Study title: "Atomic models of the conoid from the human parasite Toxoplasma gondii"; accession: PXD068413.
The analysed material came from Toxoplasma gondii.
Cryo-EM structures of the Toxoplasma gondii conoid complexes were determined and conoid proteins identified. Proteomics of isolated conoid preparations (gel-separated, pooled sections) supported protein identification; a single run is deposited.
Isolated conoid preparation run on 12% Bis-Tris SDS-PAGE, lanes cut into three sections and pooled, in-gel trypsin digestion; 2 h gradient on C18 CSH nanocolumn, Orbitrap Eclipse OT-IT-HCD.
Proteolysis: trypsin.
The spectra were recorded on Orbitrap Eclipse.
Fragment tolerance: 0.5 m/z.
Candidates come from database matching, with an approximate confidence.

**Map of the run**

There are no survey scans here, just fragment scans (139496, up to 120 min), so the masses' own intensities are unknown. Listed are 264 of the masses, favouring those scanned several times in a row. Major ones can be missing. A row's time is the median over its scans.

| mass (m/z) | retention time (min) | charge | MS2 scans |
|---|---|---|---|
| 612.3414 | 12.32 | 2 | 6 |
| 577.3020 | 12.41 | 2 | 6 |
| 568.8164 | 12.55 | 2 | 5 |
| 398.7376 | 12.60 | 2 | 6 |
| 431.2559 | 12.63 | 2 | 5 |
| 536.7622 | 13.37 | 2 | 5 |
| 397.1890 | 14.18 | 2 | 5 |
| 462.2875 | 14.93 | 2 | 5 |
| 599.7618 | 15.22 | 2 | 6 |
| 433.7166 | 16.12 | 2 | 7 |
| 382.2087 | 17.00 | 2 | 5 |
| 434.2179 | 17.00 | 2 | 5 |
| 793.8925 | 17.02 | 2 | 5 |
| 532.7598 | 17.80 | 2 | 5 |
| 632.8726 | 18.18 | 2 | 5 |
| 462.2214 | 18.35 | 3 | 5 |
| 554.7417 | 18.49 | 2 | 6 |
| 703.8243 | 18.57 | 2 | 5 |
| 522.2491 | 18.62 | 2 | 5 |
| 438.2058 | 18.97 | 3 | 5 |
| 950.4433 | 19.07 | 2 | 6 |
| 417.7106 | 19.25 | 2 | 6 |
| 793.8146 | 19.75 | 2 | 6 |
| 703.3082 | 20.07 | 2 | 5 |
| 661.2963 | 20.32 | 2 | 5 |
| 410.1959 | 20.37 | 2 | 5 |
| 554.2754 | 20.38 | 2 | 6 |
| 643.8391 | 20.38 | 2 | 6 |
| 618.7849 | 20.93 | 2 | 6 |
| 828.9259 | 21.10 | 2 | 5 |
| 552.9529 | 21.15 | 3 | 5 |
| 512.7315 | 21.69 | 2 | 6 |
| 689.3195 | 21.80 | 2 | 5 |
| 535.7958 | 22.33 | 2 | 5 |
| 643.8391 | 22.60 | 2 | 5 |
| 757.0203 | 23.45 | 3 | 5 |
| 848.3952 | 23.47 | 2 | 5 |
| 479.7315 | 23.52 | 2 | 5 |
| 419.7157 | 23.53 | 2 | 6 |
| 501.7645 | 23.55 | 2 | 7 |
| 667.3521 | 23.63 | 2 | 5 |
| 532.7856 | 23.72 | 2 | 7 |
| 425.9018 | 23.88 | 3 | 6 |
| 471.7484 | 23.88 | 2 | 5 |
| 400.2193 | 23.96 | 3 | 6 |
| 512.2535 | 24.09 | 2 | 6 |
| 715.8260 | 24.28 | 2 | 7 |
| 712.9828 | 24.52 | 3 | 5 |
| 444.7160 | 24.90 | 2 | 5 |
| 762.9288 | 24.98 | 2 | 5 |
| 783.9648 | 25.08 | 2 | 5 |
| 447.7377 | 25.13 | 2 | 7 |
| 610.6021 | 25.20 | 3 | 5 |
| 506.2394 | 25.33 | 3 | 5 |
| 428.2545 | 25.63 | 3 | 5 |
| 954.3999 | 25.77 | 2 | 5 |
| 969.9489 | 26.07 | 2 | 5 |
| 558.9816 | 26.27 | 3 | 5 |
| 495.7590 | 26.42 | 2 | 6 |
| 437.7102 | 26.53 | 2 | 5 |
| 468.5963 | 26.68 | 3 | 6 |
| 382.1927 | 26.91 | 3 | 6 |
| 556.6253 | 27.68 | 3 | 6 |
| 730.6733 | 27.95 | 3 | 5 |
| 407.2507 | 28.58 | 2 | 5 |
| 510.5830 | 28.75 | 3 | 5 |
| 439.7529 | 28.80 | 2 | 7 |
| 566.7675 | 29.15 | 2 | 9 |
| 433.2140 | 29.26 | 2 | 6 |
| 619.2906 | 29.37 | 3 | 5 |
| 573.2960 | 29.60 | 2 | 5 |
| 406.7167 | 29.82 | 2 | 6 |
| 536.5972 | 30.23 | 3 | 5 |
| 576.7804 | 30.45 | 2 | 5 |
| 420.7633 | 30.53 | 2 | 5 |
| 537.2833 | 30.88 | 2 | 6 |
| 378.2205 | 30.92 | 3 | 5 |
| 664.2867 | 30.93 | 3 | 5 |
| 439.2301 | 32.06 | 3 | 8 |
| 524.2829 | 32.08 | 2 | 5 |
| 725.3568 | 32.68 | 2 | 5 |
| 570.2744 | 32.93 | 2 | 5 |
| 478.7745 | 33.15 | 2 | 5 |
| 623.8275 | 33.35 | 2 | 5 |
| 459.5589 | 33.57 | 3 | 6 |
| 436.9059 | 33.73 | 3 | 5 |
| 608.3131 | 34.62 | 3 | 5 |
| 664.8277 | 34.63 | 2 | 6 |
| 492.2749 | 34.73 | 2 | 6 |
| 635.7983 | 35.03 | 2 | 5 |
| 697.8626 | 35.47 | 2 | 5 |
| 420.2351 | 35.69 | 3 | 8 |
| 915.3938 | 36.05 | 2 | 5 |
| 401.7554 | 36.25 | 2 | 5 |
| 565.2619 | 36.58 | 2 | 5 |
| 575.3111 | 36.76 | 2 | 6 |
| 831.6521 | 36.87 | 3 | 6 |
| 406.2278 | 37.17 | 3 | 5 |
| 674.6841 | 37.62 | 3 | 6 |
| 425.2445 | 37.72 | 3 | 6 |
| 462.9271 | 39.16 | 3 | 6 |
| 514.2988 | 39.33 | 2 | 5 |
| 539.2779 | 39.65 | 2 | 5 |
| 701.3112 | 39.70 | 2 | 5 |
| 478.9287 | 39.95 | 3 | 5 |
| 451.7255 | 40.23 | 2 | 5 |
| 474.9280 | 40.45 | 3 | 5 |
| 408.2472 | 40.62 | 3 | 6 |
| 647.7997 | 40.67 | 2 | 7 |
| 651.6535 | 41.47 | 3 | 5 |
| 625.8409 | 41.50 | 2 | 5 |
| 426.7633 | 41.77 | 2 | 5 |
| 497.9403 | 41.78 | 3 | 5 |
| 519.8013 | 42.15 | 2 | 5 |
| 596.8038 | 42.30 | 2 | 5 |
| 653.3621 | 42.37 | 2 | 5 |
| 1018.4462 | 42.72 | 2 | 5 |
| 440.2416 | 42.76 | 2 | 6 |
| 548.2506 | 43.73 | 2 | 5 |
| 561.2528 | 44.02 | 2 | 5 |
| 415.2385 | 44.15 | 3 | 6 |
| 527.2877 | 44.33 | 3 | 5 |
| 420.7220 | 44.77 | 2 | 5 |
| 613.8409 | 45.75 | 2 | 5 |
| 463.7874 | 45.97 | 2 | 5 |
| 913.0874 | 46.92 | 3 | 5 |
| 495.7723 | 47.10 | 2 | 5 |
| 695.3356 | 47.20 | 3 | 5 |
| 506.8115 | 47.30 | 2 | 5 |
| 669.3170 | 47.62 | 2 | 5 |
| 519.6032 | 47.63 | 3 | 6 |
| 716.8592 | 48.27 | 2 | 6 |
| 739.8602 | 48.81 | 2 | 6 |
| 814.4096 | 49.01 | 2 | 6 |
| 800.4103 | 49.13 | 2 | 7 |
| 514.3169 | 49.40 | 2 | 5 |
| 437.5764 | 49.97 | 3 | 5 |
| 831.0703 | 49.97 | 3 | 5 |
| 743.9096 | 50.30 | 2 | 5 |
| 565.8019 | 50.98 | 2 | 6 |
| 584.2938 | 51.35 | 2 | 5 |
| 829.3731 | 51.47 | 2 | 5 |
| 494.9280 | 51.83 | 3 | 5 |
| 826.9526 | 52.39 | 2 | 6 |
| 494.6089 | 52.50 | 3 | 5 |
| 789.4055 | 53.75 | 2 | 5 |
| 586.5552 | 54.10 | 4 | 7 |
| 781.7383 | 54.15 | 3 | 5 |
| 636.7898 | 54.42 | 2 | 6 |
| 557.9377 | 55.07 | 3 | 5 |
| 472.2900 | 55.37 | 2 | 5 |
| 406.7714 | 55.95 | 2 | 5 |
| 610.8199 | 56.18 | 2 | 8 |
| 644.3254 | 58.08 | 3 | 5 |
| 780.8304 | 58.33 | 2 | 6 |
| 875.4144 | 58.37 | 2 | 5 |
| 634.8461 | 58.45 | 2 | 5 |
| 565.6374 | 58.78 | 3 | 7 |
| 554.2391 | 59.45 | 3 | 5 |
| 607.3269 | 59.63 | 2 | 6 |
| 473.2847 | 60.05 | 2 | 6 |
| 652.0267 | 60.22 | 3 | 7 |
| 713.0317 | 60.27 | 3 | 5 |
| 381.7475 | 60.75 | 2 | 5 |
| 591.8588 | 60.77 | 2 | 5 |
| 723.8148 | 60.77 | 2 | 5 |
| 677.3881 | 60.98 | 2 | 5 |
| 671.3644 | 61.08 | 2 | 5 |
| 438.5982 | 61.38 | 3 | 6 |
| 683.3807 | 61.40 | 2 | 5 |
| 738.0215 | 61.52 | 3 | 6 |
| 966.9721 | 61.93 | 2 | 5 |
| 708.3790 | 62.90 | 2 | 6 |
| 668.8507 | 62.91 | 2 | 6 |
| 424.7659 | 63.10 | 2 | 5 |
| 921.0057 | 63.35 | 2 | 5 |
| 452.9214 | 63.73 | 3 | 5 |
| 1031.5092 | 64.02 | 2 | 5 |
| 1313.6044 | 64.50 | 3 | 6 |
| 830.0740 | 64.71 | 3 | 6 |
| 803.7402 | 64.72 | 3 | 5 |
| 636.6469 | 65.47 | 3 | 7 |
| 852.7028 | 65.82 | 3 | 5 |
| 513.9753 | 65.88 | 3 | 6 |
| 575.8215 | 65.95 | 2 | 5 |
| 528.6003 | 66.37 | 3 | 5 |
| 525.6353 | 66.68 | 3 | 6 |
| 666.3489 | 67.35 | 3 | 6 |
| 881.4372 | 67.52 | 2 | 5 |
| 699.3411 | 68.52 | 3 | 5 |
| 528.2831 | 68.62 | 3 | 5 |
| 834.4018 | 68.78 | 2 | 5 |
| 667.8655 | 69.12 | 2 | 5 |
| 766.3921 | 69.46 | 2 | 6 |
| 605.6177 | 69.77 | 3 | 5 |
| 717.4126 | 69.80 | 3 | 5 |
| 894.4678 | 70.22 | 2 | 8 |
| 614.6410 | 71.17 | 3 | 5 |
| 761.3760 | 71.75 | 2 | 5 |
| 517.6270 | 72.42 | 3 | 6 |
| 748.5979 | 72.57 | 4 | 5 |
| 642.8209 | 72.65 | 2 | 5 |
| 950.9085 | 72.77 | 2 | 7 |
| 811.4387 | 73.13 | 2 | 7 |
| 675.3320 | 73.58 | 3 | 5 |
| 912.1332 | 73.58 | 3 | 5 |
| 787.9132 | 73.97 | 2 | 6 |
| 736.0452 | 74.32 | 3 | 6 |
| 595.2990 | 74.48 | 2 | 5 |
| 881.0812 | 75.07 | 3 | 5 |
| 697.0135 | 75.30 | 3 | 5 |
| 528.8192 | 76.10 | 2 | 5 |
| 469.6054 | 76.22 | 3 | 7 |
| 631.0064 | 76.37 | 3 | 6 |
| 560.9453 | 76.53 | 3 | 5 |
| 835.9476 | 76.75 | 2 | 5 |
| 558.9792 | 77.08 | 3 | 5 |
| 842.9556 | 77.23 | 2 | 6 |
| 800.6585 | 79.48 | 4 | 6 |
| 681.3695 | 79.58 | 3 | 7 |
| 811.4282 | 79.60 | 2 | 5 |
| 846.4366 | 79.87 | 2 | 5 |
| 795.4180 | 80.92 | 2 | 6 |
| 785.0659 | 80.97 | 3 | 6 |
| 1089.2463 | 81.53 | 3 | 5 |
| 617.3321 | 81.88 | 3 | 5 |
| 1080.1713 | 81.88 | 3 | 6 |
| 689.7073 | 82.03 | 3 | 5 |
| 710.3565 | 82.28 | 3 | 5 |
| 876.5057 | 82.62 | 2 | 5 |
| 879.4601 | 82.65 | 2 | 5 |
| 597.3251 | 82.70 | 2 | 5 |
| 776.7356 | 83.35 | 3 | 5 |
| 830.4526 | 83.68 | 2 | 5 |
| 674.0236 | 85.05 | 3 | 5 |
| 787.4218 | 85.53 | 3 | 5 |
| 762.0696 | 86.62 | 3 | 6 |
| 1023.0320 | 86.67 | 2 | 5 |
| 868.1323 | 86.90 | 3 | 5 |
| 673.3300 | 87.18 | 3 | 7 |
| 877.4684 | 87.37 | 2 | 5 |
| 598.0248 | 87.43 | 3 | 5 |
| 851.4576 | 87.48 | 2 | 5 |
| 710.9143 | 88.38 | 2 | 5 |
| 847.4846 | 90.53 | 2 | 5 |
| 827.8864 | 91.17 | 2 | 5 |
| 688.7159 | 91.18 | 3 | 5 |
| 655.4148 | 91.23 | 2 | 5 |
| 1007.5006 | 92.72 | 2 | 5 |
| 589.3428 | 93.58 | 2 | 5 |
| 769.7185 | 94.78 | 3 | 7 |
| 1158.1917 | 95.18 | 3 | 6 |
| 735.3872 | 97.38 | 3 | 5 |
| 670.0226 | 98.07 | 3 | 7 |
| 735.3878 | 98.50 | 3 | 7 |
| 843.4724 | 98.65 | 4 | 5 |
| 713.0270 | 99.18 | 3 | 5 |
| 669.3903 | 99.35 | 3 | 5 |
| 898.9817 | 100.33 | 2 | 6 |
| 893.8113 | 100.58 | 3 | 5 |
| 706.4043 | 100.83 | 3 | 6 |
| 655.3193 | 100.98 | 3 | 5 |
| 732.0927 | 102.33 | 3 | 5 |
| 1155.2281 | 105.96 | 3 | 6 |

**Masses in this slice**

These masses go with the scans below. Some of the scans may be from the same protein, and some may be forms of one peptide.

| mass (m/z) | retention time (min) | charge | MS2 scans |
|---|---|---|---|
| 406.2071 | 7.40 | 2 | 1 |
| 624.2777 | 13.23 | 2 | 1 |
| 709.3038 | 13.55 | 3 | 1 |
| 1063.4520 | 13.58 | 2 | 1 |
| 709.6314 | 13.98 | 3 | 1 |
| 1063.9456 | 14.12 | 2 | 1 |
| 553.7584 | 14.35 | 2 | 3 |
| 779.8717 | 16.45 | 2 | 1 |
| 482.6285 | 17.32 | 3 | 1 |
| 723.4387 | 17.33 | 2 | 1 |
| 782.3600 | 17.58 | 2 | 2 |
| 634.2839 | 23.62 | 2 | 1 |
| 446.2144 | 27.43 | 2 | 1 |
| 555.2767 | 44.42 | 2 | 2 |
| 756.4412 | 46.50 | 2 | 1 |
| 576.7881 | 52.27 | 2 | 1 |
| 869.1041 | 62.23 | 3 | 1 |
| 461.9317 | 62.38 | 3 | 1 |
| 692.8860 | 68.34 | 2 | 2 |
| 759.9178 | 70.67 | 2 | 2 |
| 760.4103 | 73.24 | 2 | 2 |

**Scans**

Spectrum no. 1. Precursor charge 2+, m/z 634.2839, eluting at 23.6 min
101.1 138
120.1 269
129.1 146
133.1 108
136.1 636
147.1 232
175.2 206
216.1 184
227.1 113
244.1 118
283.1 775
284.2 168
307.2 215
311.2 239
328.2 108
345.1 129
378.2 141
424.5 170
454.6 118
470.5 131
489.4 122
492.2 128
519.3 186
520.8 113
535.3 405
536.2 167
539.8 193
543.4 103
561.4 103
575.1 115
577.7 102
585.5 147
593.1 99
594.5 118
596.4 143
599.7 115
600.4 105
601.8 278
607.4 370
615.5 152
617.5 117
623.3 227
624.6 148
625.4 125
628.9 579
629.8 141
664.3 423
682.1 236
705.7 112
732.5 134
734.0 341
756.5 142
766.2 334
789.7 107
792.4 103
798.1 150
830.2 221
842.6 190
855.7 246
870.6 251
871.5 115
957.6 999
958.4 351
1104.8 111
Fragment annotation: y1 at 175.2, y4 at 519.3, y7 at 870.6, y8 at 957.6, b2 at 311.2, a2 at 283.1, imm F at 120.1, y7 isotope at 871.5, y8 isotope at 958.4
Potential peptides:
1. YFSSTYESQR (confidence 99%)
From: ER lumen protein retaining receptor (TGME49_224800, A0A125YY69)

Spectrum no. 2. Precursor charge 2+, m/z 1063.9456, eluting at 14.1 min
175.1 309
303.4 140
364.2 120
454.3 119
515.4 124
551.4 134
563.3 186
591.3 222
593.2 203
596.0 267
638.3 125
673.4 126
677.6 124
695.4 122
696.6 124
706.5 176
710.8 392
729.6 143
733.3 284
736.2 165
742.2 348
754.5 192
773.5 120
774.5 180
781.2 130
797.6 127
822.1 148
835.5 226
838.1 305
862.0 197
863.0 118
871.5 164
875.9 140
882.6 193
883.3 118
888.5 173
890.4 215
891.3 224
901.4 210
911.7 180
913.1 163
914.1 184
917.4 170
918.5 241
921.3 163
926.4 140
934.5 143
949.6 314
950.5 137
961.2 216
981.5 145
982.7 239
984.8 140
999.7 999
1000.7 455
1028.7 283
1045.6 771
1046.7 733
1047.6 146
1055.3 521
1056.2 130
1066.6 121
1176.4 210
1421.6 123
Fragment annotation: y3 at 364.2, y6 at 593.2, y7 at 706.5, y8 at 835.5, y9 at 949.6, b4 at 454.3, b5 at 591.3, b6 at 754.5, b7 at 891.3, b12 at 1421.6, b16^2+ at 882.6, b6-18 at 736.2, a5 at 563.3, precursor-18^2+ at 1055.3, y9 isotope at 950.5
Potential peptides:
1. C[Carbamidomethyl]GVHHYHGDN[Deamidated]NELGTAC[Carbamidomethyl]GK (confidence 50%)
2. C[Carbamidomethyl]GVHHYHGDNN[Deamidated]ELGTAC[Carbamidomethyl]GK (confidence 40%)
From: Ribosomal protein RPL30 (RPL30, A0A125YGX9)

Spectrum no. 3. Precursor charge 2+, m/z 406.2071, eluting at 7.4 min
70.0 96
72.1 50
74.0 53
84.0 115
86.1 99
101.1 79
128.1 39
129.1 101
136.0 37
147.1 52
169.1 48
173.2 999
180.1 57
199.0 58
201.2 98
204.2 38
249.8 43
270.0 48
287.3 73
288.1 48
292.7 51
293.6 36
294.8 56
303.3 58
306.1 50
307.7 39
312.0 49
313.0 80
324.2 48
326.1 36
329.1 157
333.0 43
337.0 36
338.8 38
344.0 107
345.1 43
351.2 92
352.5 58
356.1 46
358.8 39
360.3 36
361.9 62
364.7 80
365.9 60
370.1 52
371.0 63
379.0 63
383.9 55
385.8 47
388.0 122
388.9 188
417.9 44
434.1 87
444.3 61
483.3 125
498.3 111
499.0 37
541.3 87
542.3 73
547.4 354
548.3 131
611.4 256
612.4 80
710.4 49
Fragment annotation: y1 at 147.1, y2 at 204.2, y3 at 351.2, y4 at 498.3, y5 at 611.4, y6 at 710.4, b2 at 201.2, y1-18 at 129.1, a1 at 74.0, a2 at 173.2, imm V at 72.1, imm L/I at 86.1, y5 isotope at 612.4
Potential peptides:
1. TVIM[Oxidation]M[Oxidation]GK (confidence 99%)
From: Translation elongation factor 2 family protein, putative (TGME49_205470, S8F5K7)

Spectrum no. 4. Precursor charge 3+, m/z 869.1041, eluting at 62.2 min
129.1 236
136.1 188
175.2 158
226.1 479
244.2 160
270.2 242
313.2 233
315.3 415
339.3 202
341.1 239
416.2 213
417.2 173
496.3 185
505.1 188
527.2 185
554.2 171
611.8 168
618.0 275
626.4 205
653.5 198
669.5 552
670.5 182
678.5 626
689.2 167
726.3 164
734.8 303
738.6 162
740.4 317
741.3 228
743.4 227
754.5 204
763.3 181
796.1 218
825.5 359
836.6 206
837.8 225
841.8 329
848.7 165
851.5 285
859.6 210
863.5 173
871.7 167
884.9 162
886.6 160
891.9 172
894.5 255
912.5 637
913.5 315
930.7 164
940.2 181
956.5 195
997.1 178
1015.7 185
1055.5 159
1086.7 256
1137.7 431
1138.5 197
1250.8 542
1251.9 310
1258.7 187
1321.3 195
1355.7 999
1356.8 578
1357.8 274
Fragment annotation: y3 at 315.3, y4 at 416.2, y7 at 669.5, y8 at 740.4, y10 at 1015.7, y13 at 1258.7, y14 at 1355.7, y14^2+ at 678.5, y15^2+ at 734.8, y22^2+ at 1055.5, b8 at 754.5, b9 at 825.5, b10 at 912.5, b12 at 1137.7, b13 at 1250.8, b17^2+ at 796.1, y1-18 at 129.1, y9-17 at 851.5, b10-18 at 894.5, y11 or b23-18^2+ at 1086.7, precursor-18^3+ at 863.5, y7 isotope at 670.5, b10 isotope at 913.5, b12 isotope at 1138.5, b13 isotope at 1251.9, y14 isotope at 1356.8
Potential peptides:
1. HSQGSSLGASPQLPGDAFQAGPVTPAK (confidence 99%)
From: AP2 domain transcription factor AP2XI-2 (AP2XI2, A0A125YJB8)

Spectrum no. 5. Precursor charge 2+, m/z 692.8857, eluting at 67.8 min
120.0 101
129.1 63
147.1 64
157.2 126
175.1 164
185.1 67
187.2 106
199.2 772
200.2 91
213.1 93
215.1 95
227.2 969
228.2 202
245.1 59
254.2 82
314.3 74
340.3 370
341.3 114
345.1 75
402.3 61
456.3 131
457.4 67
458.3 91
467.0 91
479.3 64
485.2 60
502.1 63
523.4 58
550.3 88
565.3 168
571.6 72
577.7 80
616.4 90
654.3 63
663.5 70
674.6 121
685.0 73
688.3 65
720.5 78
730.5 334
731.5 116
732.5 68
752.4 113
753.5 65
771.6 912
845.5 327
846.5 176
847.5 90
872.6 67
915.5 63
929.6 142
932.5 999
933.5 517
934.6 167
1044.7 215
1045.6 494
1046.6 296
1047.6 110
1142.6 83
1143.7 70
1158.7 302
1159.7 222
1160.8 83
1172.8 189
Fragment annotation: y1 at 175.1, y4 at 456.3, y5 at 616.4, y6 at 730.5, y7 at 845.5, y8 at 932.5, y8^2+ at 467.0, y9 at 1045.6, y10 at 1158.7, b2 at 227.2, b3 at 340.3, b8 at 929.6, y1-18 at 157.2, y8-17 at 915.5, a2 at 199.2, y6 isotope at 731.5, y7 isotope at 846.5, y8 isotope at 933.5, y9 isotope at 1046.6, y10 isotope at 1159.7
Potential peptides:
1. LIIISN[Deamidated]NC[Carbamidomethyl]PALR (confidence 55%)
2. LIIISNN[Deamidated]C[Carbamidomethyl]PALR (confidence 40%)
From: Ribosomal protein RPL30 (RPL30, A0A125YGX9)

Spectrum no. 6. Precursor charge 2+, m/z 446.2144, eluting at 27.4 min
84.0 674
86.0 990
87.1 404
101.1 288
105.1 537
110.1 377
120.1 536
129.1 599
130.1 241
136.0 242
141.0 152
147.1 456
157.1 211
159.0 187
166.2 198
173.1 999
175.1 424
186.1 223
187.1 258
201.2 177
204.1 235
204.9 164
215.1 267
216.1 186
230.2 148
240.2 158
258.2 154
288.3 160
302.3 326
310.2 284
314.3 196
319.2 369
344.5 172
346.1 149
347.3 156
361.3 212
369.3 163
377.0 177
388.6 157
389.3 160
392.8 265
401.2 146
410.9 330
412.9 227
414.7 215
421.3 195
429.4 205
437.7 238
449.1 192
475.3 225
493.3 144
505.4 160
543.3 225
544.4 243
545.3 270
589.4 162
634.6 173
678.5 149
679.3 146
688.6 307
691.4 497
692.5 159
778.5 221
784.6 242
Fragment annotation: y1 at 147.1, y2 at 204.1, y3 at 319.2, y4 at 505.4, y6 at 691.4, b2 at 201.2, b3 at 258.2, b6 at 688.6, y1-18 at 129.1, y2-18 at 186.1, y2-17 at 187.1, b3-18 at 240.2, a2 at 173.1, a3 at 230.2, imm L/I at 86.0, imm W at 159.0, y6 isotope at 692.5
Potential peptides:
1. SLGEWDGK (confidence 99%)
From: Glutathione peroxidase (TPX1, S8EZ63)

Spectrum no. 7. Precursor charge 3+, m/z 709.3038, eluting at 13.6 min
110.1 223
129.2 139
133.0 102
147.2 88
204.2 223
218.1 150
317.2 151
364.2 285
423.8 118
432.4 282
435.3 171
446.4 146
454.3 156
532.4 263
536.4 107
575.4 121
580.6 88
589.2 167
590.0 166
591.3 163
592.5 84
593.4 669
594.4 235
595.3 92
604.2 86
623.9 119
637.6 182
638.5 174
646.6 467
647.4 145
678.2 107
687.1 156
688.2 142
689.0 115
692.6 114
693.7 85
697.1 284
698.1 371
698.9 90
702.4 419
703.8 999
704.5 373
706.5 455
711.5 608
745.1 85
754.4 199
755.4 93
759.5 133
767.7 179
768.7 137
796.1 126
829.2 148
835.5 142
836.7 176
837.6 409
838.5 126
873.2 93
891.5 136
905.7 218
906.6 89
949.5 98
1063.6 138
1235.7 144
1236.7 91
Fragment annotation: y1 at 147.2, y2 at 204.2, y3 at 364.2, y4 at 435.3, y5 at 536.4, y6 at 593.4, y7 at 706.5, y8 at 835.5, y9 at 949.5, y12 at 1235.7, y13^2+ at 687.1, y16^2+ at 905.7, b2 at 218.1, b3 at 317.2, b4 at 454.3, b5 at 591.3, b6 at 754.4, b7 at 891.5, b7^2+ at 446.4, b11^2+ at 646.6, b13^2+ at 767.7, b14^2+ at 796.1, y1-18 at 129.2, y6-18 at 575.4, a1 at 133.0, b9^2+ or y10^2+ at 532.4, y10 or b9 at 1063.6, imm H at 110.1, b5 isotope at 592.5, y6 isotope at 594.4, b6 isotope at 755.4, y12 isotope at 1236.7
Potential peptides:
1. C[Carbamidomethyl]GVHHYHGDNNELGTAC[Carbamidomethyl]GK (confidence 99%)
From: Ribosomal protein RPL30 (RPL30, A0A125YGX9)

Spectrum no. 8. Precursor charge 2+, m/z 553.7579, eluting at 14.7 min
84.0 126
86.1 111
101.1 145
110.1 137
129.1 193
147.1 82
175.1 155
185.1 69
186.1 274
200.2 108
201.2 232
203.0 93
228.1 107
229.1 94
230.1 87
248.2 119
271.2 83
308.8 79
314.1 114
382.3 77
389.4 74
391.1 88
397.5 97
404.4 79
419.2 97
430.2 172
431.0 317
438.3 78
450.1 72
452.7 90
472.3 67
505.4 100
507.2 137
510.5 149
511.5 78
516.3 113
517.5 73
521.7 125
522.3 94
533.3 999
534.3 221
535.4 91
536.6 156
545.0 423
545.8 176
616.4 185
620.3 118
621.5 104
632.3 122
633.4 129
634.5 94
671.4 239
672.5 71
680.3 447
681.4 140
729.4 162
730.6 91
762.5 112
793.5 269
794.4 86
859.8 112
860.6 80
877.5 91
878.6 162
Fragment annotation: y1 at 175.1, y4 at 533.3, y5 at 680.3, y6 at 793.5, b2 at 129.1, b3 at 186.1, b4 at 314.1, b7 at 671.4, a2 at 101.1, precursor-18^2+ at 545.0, imm L/I at 86.1, y4 isotope at 534.3, b7 isotope at 672.5, y5 isotope at 681.4, y6 isotope at 794.4
Potential peptides:
1. GAGQIM[Oxidation]PTC[Carbamidomethyl]R (confidence 99%)
From: Translation elongation factor 2 family protein, putative (TGME49_205470, S8F5K7)

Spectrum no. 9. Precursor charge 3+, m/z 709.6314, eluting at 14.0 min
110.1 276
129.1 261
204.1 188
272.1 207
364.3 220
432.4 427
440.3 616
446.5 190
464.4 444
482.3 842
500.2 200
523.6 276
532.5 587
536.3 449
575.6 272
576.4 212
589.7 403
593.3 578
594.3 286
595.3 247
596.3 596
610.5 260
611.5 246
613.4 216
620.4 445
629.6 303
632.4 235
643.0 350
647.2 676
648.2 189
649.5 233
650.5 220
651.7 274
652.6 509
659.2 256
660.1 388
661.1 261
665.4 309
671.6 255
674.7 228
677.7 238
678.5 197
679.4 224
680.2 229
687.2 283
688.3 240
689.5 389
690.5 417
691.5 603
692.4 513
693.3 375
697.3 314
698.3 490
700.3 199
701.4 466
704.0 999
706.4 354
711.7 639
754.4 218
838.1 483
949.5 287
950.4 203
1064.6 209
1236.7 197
Against scan 7, this peptide measures about 0.98 Da heavier. Recurring here: scan 7's b7^2+, y2, y3, y5, y6, y7, y9 and y13^2+.
Fragment annotation: y2 at 204.1, y3 at 364.3, y5 at 536.3, y6 at 593.3, y7 at 706.4, y9 at 949.5, y10 at 1064.6, y12 at 1236.7, y13^2+ at 687.2, b6 at 754.4, b7^2+ at 446.5, b9^2+ at 532.5, b10^2+ at 589.7, b11^2+ at 647.2, b12^2+ at 711.7, y1-18 at 129.1, y13-18^2+ at 678.5, precursor-18^3+ at 704.0, imm H at 110.1, y6 isotope at 594.3, y9 isotope at 950.4
Potential peptides:
1. C[Carbamidomethyl]GVHHYHGDN[Deamidated]NELGTAC[Carbamidomethyl]GK (confidence 75%)
2. C[Carbamidomethyl]GVHHYHGDNN[Deamidated]ELGTAC[Carbamidomethyl]GK (confidence 20%)
From: Ribosomal protein RPL30 (RPL30, A0A125YGX9)

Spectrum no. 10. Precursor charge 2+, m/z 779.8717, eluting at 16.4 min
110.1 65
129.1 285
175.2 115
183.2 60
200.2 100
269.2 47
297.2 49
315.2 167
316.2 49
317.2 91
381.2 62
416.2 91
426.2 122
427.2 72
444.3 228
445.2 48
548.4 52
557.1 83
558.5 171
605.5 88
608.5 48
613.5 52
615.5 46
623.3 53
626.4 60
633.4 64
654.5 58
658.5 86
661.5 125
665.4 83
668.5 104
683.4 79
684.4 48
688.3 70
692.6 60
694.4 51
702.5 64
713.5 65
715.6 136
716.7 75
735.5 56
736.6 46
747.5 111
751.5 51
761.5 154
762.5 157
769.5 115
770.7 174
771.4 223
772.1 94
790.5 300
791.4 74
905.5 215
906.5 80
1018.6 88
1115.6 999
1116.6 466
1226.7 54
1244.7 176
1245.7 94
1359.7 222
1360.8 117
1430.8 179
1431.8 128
Fragment annotation: y1 at 175.2, y3 at 317.2, y6 at 661.5, y7 at 790.5, y8 at 905.5, y9 at 1018.6, y10 at 1115.6, y10^2+ at 558.5, y11 at 1244.7, y12 at 1359.7, y13 at 1430.8, b2 at 200.2, b3 at 315.2, b4 at 444.3, b6 at 654.5, b7 at 769.5, y11-18 at 1226.7, b2-17 at 183.2, b3-18 at 297.2, b4-18 at 426.2, b7-18 at 751.5, a4 at 416.2, a6 at 626.4, precursor-18^2+ at 770.7, b4 isotope at 445.2, y7 isotope at 791.4, y8 isotope at 906.5, y10 isotope at 1116.6, y11 isotope at 1245.7, y12 isotope at 1360.8, y13 isotope at 1431.8
Potential peptides:
1. KADEPLDESQEAAR (confidence 99%)
From: DNA-directed RNA polymerase subunit (POLR3K, A0A125YJN3)

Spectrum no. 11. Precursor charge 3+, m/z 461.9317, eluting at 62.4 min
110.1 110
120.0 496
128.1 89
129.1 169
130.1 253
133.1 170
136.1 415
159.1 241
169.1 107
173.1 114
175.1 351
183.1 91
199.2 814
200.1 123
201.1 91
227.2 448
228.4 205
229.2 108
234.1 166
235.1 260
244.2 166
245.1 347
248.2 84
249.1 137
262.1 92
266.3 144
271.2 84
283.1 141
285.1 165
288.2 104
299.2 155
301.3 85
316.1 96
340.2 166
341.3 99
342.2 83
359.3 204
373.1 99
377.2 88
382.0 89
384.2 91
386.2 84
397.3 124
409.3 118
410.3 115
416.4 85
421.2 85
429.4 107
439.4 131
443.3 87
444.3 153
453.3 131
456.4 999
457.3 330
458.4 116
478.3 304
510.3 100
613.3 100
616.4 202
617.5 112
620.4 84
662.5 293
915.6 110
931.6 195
Fragment annotation: y1 at 175.1, y2 at 288.2, y3 at 359.3, y4 at 456.4, y5 at 616.4, y8 at 931.6, b2 at 227.2, b3 at 340.2, b4 at 453.3, a2 at 199.2, y4 isotope at 457.3
Potential peptides:
1. LIIISNNC[Carbamidomethyl]PALR (confidence 99%)
From: Ribosomal protein RPL30 (RPL30, A0A125YGX9)

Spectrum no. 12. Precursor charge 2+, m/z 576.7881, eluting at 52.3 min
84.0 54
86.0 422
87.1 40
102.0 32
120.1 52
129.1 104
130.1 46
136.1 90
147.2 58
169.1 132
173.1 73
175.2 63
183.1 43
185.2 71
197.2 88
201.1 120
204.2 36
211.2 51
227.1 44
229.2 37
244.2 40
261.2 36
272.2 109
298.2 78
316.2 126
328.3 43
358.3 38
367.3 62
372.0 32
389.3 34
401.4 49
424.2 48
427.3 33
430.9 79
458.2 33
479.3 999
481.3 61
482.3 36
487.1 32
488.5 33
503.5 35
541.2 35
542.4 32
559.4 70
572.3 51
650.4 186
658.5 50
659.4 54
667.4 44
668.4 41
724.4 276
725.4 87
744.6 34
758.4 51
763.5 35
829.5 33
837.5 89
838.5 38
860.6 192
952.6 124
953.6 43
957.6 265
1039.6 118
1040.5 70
Fragment annotation: y1 at 147.2, y2 at 204.2, y3 at 367.3, y4 at 481.3, y5 at 667.4, y6 at 724.4, y7 at 837.5, y8 at 952.6, y9 at 1039.6, b2 at 201.1, b3 at 316.2, y1-18 at 129.1, y5-17 at 650.4, b2-18 at 183.1, b3-18 at 298.2, a4 at 401.4, imm Y at 136.1, y6 isotope at 725.4, y7 isotope at 838.5, y8 isotope at 953.6, y9 isotope at 1040.5
Potential peptides:
1. LSDIGWNYGK (confidence 99%)
From: Glutathione peroxidase (TPX1, S8EZ63)

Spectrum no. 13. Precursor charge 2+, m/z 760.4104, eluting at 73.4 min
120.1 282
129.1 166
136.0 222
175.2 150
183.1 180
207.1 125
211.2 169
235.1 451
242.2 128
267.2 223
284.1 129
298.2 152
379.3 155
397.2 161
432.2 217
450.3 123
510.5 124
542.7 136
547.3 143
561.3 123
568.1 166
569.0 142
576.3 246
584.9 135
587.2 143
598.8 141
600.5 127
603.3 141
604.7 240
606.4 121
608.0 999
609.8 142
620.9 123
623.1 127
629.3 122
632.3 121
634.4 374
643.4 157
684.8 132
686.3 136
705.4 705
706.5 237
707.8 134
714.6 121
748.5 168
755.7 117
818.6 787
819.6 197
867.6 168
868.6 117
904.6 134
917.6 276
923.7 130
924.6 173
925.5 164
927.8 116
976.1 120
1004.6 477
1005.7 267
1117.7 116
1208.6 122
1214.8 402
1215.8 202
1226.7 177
Fragment annotation: y1 at 175.2, y4 at 432.2, y5 at 547.3, y6 at 634.4, y7 at 705.4, y8 at 818.6, y9 at 917.6, y10 at 1004.6, y11 at 1117.7, y12 at 1214.8, y12^2+ at 608.0, b2 at 235.1, b6 at 603.3, y7 isotope at 706.5, y8 isotope at 819.6, y10 isotope at 1005.7, y12 isotope at 1215.8
Potential peptides:
1. YAAPLSVIASN[Deamidated]GSLR (confidence 98%)
From: ER lumen protein retaining receptor (TGME49_224800, A0A125YY69)

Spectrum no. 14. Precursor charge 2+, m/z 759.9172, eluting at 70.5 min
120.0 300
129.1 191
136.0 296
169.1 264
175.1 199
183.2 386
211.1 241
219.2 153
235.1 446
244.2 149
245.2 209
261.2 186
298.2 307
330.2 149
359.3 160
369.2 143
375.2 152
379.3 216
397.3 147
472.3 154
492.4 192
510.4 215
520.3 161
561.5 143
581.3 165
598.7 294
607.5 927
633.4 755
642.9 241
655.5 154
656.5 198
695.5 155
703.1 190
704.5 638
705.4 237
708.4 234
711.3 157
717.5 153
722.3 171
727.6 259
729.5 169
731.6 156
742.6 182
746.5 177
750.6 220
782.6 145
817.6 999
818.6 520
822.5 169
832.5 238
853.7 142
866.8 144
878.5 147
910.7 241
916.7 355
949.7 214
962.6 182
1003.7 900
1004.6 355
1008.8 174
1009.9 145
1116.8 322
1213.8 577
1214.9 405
Fragment annotation: y1 at 175.1, y6 at 633.4, y7 at 704.5, y8 at 817.6, y9 at 916.7, y10 at 1003.7, y11 at 1116.8, y12 at 1213.8, y12^2+ at 607.5, b2 at 235.1, y7 isotope at 705.4, y8 isotope at 818.6, y10 isotope at 1004.6, y12 isotope at 1214.9
Potential peptides:
1. YAAPLSVIASNGSLR (confidence 99%)
From: ER lumen protein retaining receptor (TGME49_224800, A0A125YY69)

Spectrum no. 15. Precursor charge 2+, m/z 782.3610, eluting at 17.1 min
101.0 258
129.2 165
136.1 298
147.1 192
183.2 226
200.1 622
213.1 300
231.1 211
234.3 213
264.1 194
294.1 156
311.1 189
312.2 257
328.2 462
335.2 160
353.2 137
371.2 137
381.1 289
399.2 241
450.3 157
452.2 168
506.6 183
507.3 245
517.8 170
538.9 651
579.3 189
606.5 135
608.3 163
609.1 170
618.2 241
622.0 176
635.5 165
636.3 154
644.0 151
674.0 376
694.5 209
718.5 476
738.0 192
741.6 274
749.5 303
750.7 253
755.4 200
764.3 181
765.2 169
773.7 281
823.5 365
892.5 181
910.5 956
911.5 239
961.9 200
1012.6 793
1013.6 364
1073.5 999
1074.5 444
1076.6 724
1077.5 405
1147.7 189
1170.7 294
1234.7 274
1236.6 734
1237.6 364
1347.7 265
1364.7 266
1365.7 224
Fragment annotation: y1 at 147.1, y2 at 234.3, y4 at 507.3, y5 at 608.3, y6 at 755.4, y7 at 892.5, y9 at 1076.6, y9^2+ at 538.9, y10 at 1147.7, y11 at 1234.7, b2 at 231.1, y1-18 at 129.2, b2-18 at 213.1, b3-18 at 312.2, b4-18 at 399.2, precursor-18^2+ at 773.7, y9 isotope at 1077.5
Potential peptides:
1. ETVSAPSHM[Oxidation]TC[Carbamidomethyl]LSK (confidence 99%)
From: Translation elongation factor 2 family protein, putative (TGME49_205470, S8F5K7)

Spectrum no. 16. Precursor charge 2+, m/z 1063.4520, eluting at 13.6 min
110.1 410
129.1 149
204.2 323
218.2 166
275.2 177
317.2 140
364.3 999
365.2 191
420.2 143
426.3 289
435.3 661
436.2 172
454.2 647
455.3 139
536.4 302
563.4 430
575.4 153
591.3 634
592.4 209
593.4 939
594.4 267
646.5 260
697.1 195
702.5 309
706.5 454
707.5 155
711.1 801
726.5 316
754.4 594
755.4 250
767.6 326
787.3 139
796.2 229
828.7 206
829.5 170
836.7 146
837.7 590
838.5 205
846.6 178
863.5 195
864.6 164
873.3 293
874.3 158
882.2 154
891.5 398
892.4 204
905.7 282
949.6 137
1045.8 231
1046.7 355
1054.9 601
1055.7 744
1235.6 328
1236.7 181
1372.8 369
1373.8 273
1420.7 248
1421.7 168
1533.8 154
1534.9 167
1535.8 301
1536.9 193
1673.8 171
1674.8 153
Same neutral mass as scan 7, at another charge and at about the same time. Recurring here: that scan's y3, y4, y5, y6, y7, y9, y12 and y16^2+.
Fragment annotation: y2 at 204.2, y3 at 364.3, y4 at 435.3, y5 at 536.4, y6 at 593.4, y7 at 706.5, y9 at 949.6, y12 at 1235.6, y13 at 1372.8, y14 at 1535.8, y16^2+ at 905.7, b2 at 218.2, b3 at 317.2, b4 at 454.2, b5 at 591.3, b6 at 754.4, b7 at 891.5, b11^2+ at 646.5, b12 at 1420.7, b12^2+ at 711.1, b13 at 1533.8, b13^2+ at 767.6, b14^2+ at 796.2, b15^2+ at 846.6, b16^2+ at 882.2, y1-18 at 129.1, y6-18 at 575.4, b15-18 at 1673.8, a4 at 426.3, a5 at 563.4, a7 at 863.5, precursor-18^2+ at 1054.9, imm H at 110.1, y3 isotope at 365.2, b4 isotope at 455.3, b5 isotope at 592.4, y6 isotope at 594.4, y7 isotope at 707.5, b6 isotope at 755.4, b7 isotope at 892.4, y12 isotope at 1236.7, y13 isotope at 1373.8, b12 isotope at 1421.7, b13 isotope at 1534.9, y14 isotope at 1536.9
Potential peptides:
1. C[Carbamidomethyl]GVHHYHGDNNELGTAC[Carbamidomethyl]GK (confidence 99%)
From: Ribosomal protein RPL30 (RPL30, A0A125YGX9)

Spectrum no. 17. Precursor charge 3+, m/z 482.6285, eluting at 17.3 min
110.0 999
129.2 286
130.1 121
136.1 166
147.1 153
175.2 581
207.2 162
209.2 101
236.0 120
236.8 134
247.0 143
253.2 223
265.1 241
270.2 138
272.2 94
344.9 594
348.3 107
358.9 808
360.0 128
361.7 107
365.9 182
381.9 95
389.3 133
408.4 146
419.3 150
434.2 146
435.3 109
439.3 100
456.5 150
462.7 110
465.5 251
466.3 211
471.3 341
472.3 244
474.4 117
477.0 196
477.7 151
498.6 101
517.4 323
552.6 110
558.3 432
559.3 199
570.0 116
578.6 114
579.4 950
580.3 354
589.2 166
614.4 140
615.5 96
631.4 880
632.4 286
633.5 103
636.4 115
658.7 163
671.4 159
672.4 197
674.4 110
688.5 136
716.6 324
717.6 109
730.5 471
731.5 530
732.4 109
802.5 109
Fragment annotation: y1 at 175.2, y3 at 389.3, y4 at 517.4, y5 at 631.4, y6 at 730.5, y6^2+ at 365.9, y7^2+ at 434.2, y10^2+ at 589.2, b2 at 270.2, b5 at 579.4, b6 at 716.6, b6^2+ at 358.9, b7^2+ at 408.4, b8^2+ at 465.5, b11^2+ at 636.4, y5-17 at 614.4, b2-17 at 253.2, b8-18^2+ at 456.5, imm H at 110.0, b5 isotope at 580.3, y5 isotope at 632.4, b6 isotope at 717.6
Potential peptides:
1. IRPVLHVNKVDR (confidence 99%)
From: Translation elongation factor 2 family protein, putative (TGME49_205470, S8F5K7)

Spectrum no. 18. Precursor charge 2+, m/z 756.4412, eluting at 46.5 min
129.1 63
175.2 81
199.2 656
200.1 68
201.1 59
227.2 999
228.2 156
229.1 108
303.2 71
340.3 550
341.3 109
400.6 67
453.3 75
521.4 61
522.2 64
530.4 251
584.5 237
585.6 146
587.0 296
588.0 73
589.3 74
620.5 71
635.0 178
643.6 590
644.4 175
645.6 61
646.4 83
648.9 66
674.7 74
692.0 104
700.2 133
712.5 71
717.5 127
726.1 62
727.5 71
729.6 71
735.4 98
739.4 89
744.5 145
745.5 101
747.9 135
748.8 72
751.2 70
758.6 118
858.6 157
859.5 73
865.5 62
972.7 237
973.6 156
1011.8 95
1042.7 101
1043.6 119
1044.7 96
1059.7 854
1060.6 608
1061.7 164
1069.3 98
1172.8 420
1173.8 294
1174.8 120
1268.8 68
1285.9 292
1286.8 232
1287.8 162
Relative to scan 11, the neutral mass is about 128.09 Da heavier. Recurring here: scan 11's b2, b3 and b4. Shifted by that mass: that scan's y1 to 303.2 (y2 here), y4 to 584.5 (y5 here), y5 to 744.5 (y6 here), y8 to 1059.7 (y9 here).
Fragment annotation: y2 at 303.2, y5 at 584.5, y6 at 744.5, y7 at 858.6, y8 at 972.7, y9 at 1059.7, y9^2+ at 530.4, y10 at 1172.8, y10^2+ at 587.0, y11 at 1285.9, y11^2+ at 643.6, y12^2+ at 700.2, b2 at 227.2, b3 at 340.3, b4 at 453.3, y6-17 at 727.5, y9-17 at 1042.7, y9-18^2+ at 521.4, y11-17 at 1268.8, a2 at 199.2, precursor-18^2+ at 747.9, y7 isotope at 859.5, y8 isotope at 973.6, y9 isotope at 1060.6, y10 isotope at 1173.8, y11 isotope at 1286.8
Potential peptides:
1. LIIISNNC[Carbamidomethyl]PALRK (confidence 99%)
From: Ribosomal protein RPL30 (RPL30, A0A125YGX9)

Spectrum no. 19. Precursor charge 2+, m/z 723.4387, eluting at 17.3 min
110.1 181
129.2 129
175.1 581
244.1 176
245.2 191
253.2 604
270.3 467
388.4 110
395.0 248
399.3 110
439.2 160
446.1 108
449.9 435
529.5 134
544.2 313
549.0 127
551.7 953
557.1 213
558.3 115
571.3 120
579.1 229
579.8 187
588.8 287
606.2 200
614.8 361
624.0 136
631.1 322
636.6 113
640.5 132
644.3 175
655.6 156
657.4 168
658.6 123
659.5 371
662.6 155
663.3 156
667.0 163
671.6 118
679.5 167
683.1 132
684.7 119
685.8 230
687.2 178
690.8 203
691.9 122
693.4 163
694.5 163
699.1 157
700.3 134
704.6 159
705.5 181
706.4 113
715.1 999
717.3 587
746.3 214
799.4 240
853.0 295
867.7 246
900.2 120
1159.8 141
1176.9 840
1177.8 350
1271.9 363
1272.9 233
Same neutral mass as scan 17, at another charge and at about the same time. Recurring here: scan 17's b2, b11^2+ and y1.
Fragment annotation: y1 at 175.1, y7 at 867.7, y10 at 1176.9, y11^2+ at 667.0, b2 at 270.3, b11 at 1271.9, b11^2+ at 636.6, y10-17 at 1159.8, b2-17 at 253.2, imm H at 110.1, y10 isotope at 1177.8, b11 isotope at 1272.9
Potential peptides:
1. IRPVLHVNKVDR (confidence 98%)
From: Translation elongation factor 2 family protein, putative (TGME49_205470, S8F5K7)

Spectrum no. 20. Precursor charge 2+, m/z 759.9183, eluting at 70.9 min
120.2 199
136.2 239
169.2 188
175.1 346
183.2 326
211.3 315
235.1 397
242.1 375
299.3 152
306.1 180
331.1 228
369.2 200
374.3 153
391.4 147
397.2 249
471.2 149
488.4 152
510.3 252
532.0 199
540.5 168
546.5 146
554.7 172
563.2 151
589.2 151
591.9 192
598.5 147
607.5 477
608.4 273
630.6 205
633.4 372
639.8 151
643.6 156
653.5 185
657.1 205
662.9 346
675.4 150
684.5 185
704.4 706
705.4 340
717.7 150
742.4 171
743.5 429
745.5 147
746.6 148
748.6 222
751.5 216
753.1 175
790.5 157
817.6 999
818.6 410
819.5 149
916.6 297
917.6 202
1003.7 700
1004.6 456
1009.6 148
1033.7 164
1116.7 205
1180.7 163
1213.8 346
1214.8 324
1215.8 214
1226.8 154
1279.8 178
Same precursor as scan 14 and at about the same time. Shared peaks include that scan's y6, y7, y8, y9, y10, y11, y12 and y12^2+.
Fragment annotation: y1 at 175.1, y5 at 546.5, y6 at 633.4, y7 at 704.4, y8 at 817.6, y9 at 916.6, y10 at 1003.7, y11 at 1116.7, y12 at 1213.8, y12^2+ at 607.5, b2 at 235.1, b3 at 306.1, b7-18 at 684.5, a5 at 488.4, y7 isotope at 705.4, y8 isotope at 818.6, y9 isotope at 917.6, y10 isotope at 1004.6, y12 isotope at 1214.8
Potential peptides:
1. YAAPLSVIASNGSLR (confidence 99%)
From: ER lumen protein retaining receptor (TGME49_224800, A0A125YY69)

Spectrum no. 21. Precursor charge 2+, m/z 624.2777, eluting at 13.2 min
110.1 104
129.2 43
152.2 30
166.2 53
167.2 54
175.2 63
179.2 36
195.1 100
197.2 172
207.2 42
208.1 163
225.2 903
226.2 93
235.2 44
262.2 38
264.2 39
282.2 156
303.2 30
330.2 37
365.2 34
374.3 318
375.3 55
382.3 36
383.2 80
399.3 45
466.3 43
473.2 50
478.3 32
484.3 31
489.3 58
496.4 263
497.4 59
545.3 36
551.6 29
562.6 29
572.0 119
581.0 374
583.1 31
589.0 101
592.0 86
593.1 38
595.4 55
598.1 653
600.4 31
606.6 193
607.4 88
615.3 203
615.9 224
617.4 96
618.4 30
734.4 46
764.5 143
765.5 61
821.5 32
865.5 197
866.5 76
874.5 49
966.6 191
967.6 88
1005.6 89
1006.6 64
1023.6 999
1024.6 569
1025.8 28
Fragment annotation: y2 at 262.2, y3 at 399.3, y4 at 496.4, y5 at 595.4, b3 at 330.2, y1-18 at 129.2, y3-17 at 382.3, y4-18 at 478.3, b4-17 at 473.2, b6-18 at 734.4, precursor-18^2+ at 615.3, imm H at 110.1, y4 isotope at 497.4
Potential peptides:
1. QSNC[Carbamidomethyl]YVPHDK (confidence 85%)
2. QNSC[Carbamidomethyl]YVPHDK (confidence 5%)
From: Enhancer of rudimentary homolog (TGME49_280750, A0A125YUB7)

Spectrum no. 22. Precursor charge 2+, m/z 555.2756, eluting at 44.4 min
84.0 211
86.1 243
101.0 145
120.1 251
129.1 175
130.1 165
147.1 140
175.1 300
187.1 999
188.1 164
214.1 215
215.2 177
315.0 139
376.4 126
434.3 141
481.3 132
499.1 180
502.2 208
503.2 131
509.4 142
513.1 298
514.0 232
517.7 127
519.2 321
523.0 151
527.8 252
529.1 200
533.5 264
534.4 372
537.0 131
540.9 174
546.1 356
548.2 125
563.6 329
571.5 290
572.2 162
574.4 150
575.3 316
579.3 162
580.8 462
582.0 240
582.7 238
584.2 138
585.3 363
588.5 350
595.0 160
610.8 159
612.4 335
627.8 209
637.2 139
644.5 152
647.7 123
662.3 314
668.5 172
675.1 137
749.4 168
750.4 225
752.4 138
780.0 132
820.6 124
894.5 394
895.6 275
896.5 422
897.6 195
Fragment annotation: y1 at 175.1, y3 at 434.3, y4 at 563.6, y5 at 662.3, y6 at 749.4, y7 at 896.5, b2 at 214.1, precursor-18^2+ at 546.1, imm F at 120.1, y7 isotope at 897.6
Potential peptides:
1. VNFSVEQMR (confidence 80%)
From: Translation elongation factor 2 family protein, putative (TGME49_205470, S8F5K7), if the peptide is right

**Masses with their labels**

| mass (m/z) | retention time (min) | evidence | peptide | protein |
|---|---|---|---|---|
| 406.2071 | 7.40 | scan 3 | TVIM[Oxidation]M[Oxidation]GK | Translation elongation factor 2 family protein, putative (S8F5K7) |
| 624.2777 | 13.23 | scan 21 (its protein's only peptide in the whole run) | QSNC[Carbamidomethyl]YVPHDK | Enhancer of rudimentary homolog (A0A125YUB7) (rests on one peptide) |
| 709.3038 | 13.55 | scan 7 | C[Carbamidomethyl]GVHHYHGDNNELGTAC[Carbamidomethyl]GK | RPL30 |
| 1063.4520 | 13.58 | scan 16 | C[Carbamidomethyl]GVHHYHGDNNELGTAC[Carbamidomethyl]GK | RPL30 |
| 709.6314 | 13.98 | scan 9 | C[Carbamidomethyl]GVHHYHGDN[Deamidated]NELGTAC[Carbamidomethyl]GK (site uncertain) | RPL30 |
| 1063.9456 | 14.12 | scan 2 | C[Carbamidomethyl]GVHHYHGDN[Deamidated]NELGTAC[Carbamidomethyl]GK (site uncertain) | RPL30 |
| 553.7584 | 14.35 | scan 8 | GAGQIM[Oxidation]PTC[Carbamidomethyl]R | Translation elongation factor 2 family protein, putative (S8F5K7) |
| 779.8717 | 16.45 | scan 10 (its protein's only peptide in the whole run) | KADEPLDESQEAAR | POLR3K (rests on one peptide) |
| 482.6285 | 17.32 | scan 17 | IRPVLHVNKVDR | Translation elongation factor 2 family protein, putative (S8F5K7) |
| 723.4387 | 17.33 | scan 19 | IRPVLHVNKVDR | Translation elongation factor 2 family protein, putative (S8F5K7) |
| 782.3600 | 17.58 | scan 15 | ETVSAPSHM[Oxidation]TC[Carbamidomethyl]LSK | Translation elongation factor 2 family protein, putative (S8F5K7) |
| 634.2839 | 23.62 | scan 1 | YFSSTYESQR | ER lumen protein retaining receptor (A0A125YY69) |
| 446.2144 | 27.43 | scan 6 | SLGEWDGK | TPX1 |
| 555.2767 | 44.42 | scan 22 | VNFSVEQMR (uncertain) | Translation elongation factor 2 family protein, putative (S8F5K7), if the peptide is right |
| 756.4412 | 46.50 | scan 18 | LIIISNNC[Carbamidomethyl]PALRK | RPL30 |
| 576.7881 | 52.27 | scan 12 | LSDIGWNYGK | TPX1 |
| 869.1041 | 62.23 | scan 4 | HSQGSSLGASPQLPGDAFQAGPVTPAK | AP2XI2 |
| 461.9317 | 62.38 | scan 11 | LIIISNNC[Carbamidomethyl]PALR | RPL30 |
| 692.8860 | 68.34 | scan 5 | LIIISN[Deamidated]NC[Carbamidomethyl]PALR (site uncertain) | RPL30 |
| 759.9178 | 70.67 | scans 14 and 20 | YAAPLSVIASNGSLR | ER lumen protein retaining receptor (A0A125YY69) |
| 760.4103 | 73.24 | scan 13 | YAAPLSVIASN[Deamidated]GSLR | ER lumen protein retaining receptor (A0A125YY69) |

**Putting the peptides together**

- Scans 1, 13, 14 and 20: 2 peptides of ER lumen protein retaining receptor (TGME49_224800, A0A125YY69). These scans cover residues 118-127 and 171-185 of its 294 residues.
- Scans 2, 5, 7, 9, 11, 16 and 18: 3 peptides of Ribosomal protein RPL30 (RPL30, A0A125YGX9). These scans cover residues 44-56 and 68-86 of its 108 residues.
- Scans 3, 8, 15, 17 and 19: 4 peptides of Translation elongation factor 2 family protein, putative (TGME49_205470, S8F5K7). These scans cover residues 265-276, 544-550, 675-688 and 811-820 of its 952 residues. Scan 22 may belong here too.
- Scans 6 and 12: 2 peptides of Glutathione peroxidase (TPX1, S8EZ63). These scans cover residues 165-172 and 276-285 of its 333 residues.